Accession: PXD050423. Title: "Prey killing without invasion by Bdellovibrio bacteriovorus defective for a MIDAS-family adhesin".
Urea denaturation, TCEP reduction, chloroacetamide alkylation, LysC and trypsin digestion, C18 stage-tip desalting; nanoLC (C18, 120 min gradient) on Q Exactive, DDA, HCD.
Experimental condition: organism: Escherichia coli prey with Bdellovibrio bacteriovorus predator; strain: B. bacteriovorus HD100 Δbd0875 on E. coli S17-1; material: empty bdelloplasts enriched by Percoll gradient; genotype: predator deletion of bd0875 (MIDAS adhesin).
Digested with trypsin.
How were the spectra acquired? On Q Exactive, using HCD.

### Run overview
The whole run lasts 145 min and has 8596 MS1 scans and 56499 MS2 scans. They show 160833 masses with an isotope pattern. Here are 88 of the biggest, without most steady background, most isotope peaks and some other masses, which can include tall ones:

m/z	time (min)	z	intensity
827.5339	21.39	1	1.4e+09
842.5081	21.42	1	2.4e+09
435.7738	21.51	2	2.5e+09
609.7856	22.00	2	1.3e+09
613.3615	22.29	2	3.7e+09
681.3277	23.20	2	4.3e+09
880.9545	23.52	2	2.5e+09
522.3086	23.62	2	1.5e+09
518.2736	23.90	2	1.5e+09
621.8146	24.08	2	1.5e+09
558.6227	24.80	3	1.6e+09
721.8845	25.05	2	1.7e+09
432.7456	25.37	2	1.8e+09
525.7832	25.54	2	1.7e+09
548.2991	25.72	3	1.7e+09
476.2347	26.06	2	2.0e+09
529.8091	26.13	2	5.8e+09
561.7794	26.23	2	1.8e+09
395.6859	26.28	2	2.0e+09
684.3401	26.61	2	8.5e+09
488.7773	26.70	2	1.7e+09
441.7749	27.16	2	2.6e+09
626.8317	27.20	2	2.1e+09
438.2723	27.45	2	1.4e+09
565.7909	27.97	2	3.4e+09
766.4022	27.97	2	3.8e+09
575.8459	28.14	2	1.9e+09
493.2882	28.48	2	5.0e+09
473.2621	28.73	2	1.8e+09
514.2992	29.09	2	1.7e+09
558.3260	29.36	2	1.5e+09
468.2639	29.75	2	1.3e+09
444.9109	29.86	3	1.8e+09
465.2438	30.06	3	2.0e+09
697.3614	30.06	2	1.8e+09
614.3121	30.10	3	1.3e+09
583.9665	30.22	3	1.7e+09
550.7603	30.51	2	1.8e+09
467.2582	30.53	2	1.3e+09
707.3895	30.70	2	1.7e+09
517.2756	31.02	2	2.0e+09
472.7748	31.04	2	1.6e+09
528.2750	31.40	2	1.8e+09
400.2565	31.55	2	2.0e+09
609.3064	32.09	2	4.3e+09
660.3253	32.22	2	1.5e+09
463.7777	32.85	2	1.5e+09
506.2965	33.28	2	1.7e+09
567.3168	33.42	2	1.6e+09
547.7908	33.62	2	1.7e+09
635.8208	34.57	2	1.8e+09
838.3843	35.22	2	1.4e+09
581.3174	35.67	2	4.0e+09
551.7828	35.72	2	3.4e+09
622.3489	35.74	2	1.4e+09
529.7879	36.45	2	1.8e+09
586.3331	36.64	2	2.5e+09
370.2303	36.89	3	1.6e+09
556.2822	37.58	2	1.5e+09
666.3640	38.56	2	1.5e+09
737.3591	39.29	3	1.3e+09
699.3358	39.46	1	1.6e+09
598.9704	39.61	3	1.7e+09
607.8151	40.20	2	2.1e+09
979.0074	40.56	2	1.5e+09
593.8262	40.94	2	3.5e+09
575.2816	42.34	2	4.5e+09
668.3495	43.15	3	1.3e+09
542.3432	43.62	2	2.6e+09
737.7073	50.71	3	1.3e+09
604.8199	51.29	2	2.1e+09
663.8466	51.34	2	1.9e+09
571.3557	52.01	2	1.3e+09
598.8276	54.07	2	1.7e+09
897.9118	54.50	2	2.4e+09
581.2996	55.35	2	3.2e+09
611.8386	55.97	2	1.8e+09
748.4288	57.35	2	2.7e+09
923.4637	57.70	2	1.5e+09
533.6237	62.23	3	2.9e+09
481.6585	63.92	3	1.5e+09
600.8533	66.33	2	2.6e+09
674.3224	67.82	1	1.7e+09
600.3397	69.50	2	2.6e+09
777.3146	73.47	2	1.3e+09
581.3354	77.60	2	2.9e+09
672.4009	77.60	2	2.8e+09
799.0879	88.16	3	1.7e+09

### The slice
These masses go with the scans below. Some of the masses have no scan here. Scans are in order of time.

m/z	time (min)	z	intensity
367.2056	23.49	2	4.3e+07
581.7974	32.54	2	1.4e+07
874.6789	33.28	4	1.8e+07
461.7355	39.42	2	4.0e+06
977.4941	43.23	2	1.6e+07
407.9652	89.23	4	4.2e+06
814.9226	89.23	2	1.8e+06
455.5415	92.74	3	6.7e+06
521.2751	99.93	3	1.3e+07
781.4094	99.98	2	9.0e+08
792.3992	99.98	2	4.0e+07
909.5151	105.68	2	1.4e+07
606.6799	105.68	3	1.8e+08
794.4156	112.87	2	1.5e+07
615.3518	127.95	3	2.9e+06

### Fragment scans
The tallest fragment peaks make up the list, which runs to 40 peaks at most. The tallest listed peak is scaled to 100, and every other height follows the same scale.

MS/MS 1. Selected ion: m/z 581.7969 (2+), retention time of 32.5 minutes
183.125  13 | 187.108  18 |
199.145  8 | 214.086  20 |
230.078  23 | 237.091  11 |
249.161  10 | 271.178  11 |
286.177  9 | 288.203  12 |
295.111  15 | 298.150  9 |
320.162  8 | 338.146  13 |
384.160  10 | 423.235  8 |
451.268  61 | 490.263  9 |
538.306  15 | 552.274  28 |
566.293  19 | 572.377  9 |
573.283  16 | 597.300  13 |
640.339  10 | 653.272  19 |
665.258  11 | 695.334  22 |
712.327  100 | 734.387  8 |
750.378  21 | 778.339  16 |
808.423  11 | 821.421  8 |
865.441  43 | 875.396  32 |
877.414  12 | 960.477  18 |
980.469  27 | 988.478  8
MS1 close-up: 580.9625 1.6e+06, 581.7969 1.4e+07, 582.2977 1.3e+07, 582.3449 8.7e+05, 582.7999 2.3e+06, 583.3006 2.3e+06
Peptide matches: {"[Delta:H(2)C(2)]-RDGLEDYIR": 0.85}
Peaks accounted for: y2 288.203, y3 451.268, y4 566.293, y5 695.334, y6 808.423, y7 865.441, y8 980.469, b1 183.125, b2 298.150, b5 597.300, b6 712.327, b7 875.396, b8 988.478, y2-NH3 271.178, b3-NH3 338.146, a8 960.477, parent-NH3(2+) 573.283

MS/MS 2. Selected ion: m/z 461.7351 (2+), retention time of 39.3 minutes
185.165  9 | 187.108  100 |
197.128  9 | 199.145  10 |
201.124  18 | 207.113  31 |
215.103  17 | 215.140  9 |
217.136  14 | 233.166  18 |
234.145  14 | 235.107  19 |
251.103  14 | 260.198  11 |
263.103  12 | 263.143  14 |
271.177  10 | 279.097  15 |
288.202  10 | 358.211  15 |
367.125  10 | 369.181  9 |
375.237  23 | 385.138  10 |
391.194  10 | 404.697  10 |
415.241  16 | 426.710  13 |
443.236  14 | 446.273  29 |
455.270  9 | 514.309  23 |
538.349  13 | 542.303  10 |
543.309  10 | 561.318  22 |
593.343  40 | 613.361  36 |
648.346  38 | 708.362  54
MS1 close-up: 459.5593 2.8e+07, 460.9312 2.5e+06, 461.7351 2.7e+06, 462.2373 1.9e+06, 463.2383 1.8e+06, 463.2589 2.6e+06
Peptide matches: {"DVDFASLR": 0.99}
Peaks accounted for: y2 288.202, y3 375.237, y4 446.273, y5 593.343, y6 708.362, b2 215.103, y2-NH3 271.177, y3-NH3 358.211, a2 187.108

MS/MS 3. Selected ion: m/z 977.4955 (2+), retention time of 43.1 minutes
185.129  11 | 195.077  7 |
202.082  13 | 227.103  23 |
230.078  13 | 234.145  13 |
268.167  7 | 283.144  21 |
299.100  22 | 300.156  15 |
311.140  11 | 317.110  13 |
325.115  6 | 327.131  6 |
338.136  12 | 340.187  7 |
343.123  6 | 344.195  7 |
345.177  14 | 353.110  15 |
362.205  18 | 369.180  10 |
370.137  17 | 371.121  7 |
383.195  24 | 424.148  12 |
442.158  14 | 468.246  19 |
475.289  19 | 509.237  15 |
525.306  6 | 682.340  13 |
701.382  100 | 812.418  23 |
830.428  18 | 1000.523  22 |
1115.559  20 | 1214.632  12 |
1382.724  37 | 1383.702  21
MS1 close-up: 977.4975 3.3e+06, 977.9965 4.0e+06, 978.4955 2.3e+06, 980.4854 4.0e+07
Peptide matches: {"ALDNSAPAVDGIEPELQSK": 0.99}
Peaks accounted for: y2 234.145, y3 362.205, y4 475.289, y6 701.382, y7 830.428, y9 1000.523, y10 1115.559, y11 1214.632, y13 1382.724, b2 185.129, b3 300.156, y3-H2O 344.195, y3-NH3 345.177, y7-H2O 812.418, internal NS 202.082, internal EP 227.103, internal DN 230.078, internal PAV 268.167, internal DNS-H2O 299.100, internal DNS 317.110, internal IEP 340.187, internal PAVD 383.195, internal PELQ 468.246

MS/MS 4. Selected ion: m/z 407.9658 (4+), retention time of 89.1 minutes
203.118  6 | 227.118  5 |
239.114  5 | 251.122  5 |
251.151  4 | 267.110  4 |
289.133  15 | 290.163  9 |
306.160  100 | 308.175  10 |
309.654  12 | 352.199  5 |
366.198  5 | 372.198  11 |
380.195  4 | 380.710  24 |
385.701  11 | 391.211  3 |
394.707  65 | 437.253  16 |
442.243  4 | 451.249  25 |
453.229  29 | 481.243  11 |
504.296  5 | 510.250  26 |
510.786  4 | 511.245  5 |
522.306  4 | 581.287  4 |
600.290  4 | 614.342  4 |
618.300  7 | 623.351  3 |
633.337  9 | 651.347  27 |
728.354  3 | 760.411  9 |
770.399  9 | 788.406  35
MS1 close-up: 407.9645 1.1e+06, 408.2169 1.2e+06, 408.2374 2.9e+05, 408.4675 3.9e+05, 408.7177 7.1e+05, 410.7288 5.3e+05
Peptide matches: {"GIHTLEHLFAGFMR": 0.99}
Peaks accounted for: y2 306.160, y3 453.229, y3(2+) 227.118, y4 510.250, y5 581.287, y6 728.354, b3 308.175, b5 522.306, b6 651.347, b7 788.406, b7(2+) 394.707, b8(2+) 451.249, y2-NH3 289.133, y8-NH3(2+) 481.243, b3-H2O 290.163, b4-H2O 391.211, b5-H2O 504.296, b6-H2O 633.337, b7-H2O 770.399, b7-H2O(2+) 385.701, b8-H2O(2+) 442.243, a6 623.351, a7 760.411, internal HT 239.114, internal IH 251.151, internal EH 267.110, internal IHT 352.199, internal LEH 380.195

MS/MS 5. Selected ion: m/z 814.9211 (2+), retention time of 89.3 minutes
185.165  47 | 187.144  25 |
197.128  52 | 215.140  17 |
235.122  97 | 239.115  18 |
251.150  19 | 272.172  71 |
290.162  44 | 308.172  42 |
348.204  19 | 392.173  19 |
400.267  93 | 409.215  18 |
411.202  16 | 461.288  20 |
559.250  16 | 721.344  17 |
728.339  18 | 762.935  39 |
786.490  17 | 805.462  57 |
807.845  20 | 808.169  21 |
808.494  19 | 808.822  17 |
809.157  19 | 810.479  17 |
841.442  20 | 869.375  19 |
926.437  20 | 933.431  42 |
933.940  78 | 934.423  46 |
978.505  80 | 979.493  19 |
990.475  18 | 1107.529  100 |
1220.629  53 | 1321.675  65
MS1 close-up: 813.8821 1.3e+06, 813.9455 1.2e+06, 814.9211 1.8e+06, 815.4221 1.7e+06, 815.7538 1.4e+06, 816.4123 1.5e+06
Peptide matches: {"GIHTLEHLFAGFMR": 0.90}
Peaks accounted for: y7 841.442, y8 978.505, y10 1220.629, y11 1321.675, b3 308.172, b3-H2O 290.162

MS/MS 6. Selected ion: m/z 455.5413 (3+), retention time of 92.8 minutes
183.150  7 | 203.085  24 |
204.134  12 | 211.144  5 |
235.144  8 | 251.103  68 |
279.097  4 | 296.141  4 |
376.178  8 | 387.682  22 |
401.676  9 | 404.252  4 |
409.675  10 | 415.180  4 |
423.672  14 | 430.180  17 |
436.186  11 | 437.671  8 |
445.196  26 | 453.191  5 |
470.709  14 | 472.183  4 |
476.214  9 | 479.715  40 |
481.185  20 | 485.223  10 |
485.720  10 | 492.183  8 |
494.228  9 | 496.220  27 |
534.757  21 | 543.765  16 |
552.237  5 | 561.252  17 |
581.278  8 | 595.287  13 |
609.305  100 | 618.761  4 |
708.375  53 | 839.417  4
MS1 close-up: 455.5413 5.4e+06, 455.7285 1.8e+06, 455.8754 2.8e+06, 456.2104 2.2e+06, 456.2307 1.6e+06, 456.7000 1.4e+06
Peptide matches: {"DYVVSMLDSLGK + a calcium ion in place of two protons (+37.947 Da) (site open)": 0.30}
Peaks accounted for: y2 204.134, y4 404.252, y9(2+) 494.228, y10(2+) 543.765, b2 279.097, y8-NH3(2+) 436.186, y9-H2O(2+) 485.223, y9-NH3(2+) 485.720, y10-H2O(2+) 534.757, a2 251.103

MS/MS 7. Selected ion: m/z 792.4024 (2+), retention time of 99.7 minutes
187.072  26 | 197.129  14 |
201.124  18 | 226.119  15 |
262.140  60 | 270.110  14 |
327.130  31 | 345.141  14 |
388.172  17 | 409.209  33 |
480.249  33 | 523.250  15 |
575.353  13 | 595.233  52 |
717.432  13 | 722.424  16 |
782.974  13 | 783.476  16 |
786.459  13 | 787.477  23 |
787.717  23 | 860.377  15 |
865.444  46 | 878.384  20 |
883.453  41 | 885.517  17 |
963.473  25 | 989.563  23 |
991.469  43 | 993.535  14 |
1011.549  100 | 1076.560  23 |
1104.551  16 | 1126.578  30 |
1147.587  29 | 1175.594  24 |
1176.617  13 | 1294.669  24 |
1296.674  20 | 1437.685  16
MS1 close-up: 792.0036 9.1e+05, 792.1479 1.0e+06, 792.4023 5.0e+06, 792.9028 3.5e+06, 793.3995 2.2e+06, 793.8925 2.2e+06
Peptide matches: {"DATGIDPVSLIAFDK with a sodium ion in place of a proton (+21.982 Da) (unlocalised)": 0.90}
Peaks accounted for: y2 262.140, y3 409.209, y4 480.249, y9 989.563, y10 1126.578, y12 1296.674, b2 187.072, b4 345.141, b6 595.233, b9 878.384, b10 991.469, b11 1104.551, b12 1175.594, b14 1437.685, b3-H2O 270.110, b4-H2O 327.130, b9-H2O 860.377, a10 963.473, a11 1076.560, internal PV 197.129, internal SL 201.124

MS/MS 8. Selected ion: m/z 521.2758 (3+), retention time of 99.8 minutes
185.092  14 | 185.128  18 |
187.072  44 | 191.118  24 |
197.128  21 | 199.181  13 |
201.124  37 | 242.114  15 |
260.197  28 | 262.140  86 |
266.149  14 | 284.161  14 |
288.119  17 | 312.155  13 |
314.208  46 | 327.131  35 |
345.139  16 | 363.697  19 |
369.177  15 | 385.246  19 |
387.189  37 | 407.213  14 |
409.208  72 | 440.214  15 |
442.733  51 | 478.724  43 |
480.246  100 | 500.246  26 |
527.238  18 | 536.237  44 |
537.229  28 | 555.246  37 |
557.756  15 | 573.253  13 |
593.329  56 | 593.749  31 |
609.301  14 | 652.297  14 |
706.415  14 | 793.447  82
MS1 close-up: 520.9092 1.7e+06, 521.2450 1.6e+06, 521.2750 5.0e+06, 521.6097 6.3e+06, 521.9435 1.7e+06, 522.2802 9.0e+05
Against scan 7, the neutral mass is about 21.98 Da lighter. Shared peaks include that scan's b2, b4, y2, y3 and y4. Moved by the same mass: scan 7's b6 to 573.253.
Peptide matches: {"DATGIDPVSLIAFDK": 0.99}
Peaks accounted for: y2 262.140, y3 409.208, y4 480.246, y5 593.329, y6 706.415, y7 793.447, b2 187.072, b3 288.119, b4 345.139, b6 573.253, b4-H2O 327.131, b5-H2O 440.214, b6-H2O 555.246, b7-H2O 652.297, internal IA 185.128, internal PV 197.128, internal SL 201.124, internal PVS-H2O 266.149, internal PVS 284.161, internal DPV 312.155, internal SLI 314.208, internal SLIA 385.246, internal TGID 387.189

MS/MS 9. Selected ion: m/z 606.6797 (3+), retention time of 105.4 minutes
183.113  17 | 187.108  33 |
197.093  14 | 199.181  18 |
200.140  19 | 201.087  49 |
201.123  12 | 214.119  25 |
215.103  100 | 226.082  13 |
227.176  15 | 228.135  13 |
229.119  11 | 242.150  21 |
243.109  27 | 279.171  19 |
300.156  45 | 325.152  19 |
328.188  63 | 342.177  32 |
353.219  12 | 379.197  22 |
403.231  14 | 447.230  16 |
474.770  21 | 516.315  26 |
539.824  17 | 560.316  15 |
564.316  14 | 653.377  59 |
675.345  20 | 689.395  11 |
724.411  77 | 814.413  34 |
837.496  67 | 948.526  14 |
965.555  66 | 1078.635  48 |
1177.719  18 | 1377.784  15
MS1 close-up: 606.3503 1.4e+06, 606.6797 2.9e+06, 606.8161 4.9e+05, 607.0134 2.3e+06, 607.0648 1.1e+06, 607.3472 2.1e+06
Peptide matches: {"VNQVAEVLQLAHLLDR": 0.99}
Peaks accounted for: y3 403.231, y4 516.315, y5 653.377, y6 724.411, y7 837.496, y8 965.555, y9 1078.635, y9(2+) 539.824, y10 1177.719, y12 1377.784, y12(2+) 689.395, b2 214.119, b3 342.177, y8-NH3 948.526, y8-NH3(2+) 474.770, b2-NH3 197.093, b3-NH3 325.152, internal LL-CO 199.181, internal QV-CO 200.140, internal AE 201.087, internal EV-CO 201.123, internal LL 227.176, internal QV 228.135, internal EV 229.119, internal LQ 242.150, internal NQ 243.109, internal VAE 300.156

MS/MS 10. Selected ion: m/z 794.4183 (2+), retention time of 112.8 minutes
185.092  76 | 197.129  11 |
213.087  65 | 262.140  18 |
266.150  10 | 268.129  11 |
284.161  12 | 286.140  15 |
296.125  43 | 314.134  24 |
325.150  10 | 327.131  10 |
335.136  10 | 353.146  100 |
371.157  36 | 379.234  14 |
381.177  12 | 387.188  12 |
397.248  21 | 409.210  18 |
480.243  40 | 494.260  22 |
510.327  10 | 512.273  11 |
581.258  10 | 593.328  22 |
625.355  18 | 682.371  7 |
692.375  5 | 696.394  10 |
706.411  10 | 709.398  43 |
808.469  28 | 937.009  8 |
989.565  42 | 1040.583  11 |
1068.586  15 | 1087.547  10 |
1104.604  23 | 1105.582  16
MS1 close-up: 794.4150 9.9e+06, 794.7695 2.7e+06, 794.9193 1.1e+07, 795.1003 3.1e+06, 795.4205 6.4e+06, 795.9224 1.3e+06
Against scan 8, the neutral mass is about 26.02 Da heavier. Recurring here: that scan's y2, y3, y4, y5 and y6. Moved by the same mass: scan 8's b2 to 213.087, b3 to 314.134, b4 to 371.157.
Peptide matches: {"[Delta:H(2)C(2)]-DATGIDPVSLIAFDK": 0.90}
Peaks accounted for: y2 262.140, y3 409.210, y4 480.243, y5 593.328, y6 706.411, y9 989.565, y10 1104.604, b2 213.087, b3 314.134, b4 371.157, b3-H2O 296.125, b4-H2O 353.146, b6-H2O 581.258, a2 185.092, a3 286.140, internal PV 197.129, internal PVS-H2O 266.150, internal PVS 284.161, internal TGID 387.188, internal PVSLI 510.327

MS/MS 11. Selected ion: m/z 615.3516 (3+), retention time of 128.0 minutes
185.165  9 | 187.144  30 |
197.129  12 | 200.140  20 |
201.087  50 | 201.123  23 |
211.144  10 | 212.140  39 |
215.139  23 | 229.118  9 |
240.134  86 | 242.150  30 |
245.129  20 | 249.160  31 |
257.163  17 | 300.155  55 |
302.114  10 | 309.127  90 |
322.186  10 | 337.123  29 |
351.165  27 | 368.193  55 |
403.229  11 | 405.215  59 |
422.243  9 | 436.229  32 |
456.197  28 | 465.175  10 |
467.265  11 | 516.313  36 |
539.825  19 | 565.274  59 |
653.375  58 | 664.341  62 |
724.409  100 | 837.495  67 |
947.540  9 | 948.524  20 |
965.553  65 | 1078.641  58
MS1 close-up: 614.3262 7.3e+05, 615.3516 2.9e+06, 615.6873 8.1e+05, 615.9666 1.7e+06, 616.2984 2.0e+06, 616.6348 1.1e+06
Compared with scan 9, this peptide measures about 26.02 Da heavier. The peaks in common include scan 9's y3, y4, y5, y6, y7, y8, y9 and y9(2+). Shifted by that mass: scan 9's b2 to 240.134, b3 to 368.193.
Peptide matches: {"[Delta:H(2)C(2)]-VNQVAEVLQLAHLLDR": 0.80}
Peaks accounted for: y3 403.229, y4 516.313, y5 653.375, y6 724.409, y7 837.495, y8 965.553, y9 1078.641, y9(2+) 539.825, b2 240.134, b3 368.193, b4 467.265, y8-H2O 947.540, y8-NH3 948.524, b3-NH3 351.165, a2 212.140, internal AE 201.087, internal EV-CO 201.123, internal EV 229.118, internal LQ 242.150, internal VAE 300.155, internal LAH 322.186

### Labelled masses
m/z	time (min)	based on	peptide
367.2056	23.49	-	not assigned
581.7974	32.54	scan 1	[Delta:H(2)C(2)]-RDGLEDYIR
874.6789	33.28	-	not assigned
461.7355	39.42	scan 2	DVDFASLR
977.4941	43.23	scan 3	ALDNSAPAVDGIEPELQSK
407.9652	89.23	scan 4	GIHTLEHLFAGFMR
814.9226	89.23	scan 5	GIHTLEHLFAGFMR
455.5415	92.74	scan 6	DYVVSMLDSLGK, carrying a calcium ion in place of two protons (+37.947 Da) at an undetermined site (only a guess)
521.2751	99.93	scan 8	DATGIDPVSLIAFDK
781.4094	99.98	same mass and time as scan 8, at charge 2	DATGIDPVSLIAFDK
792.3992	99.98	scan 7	DATGIDPVSLIAFDK, carrying a sodium ion in place of a proton (+21.982 Da) at an undetermined site
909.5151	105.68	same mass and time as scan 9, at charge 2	VNQVAEVLQLAHLLDR
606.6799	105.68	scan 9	VNQVAEVLQLAHLLDR
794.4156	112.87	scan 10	[Delta:H(2)C(2)]-DATGIDPVSLIAFDK
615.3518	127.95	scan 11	[Delta:H(2)C(2)]-VNQVAEVLQLAHLLDR (uncertain)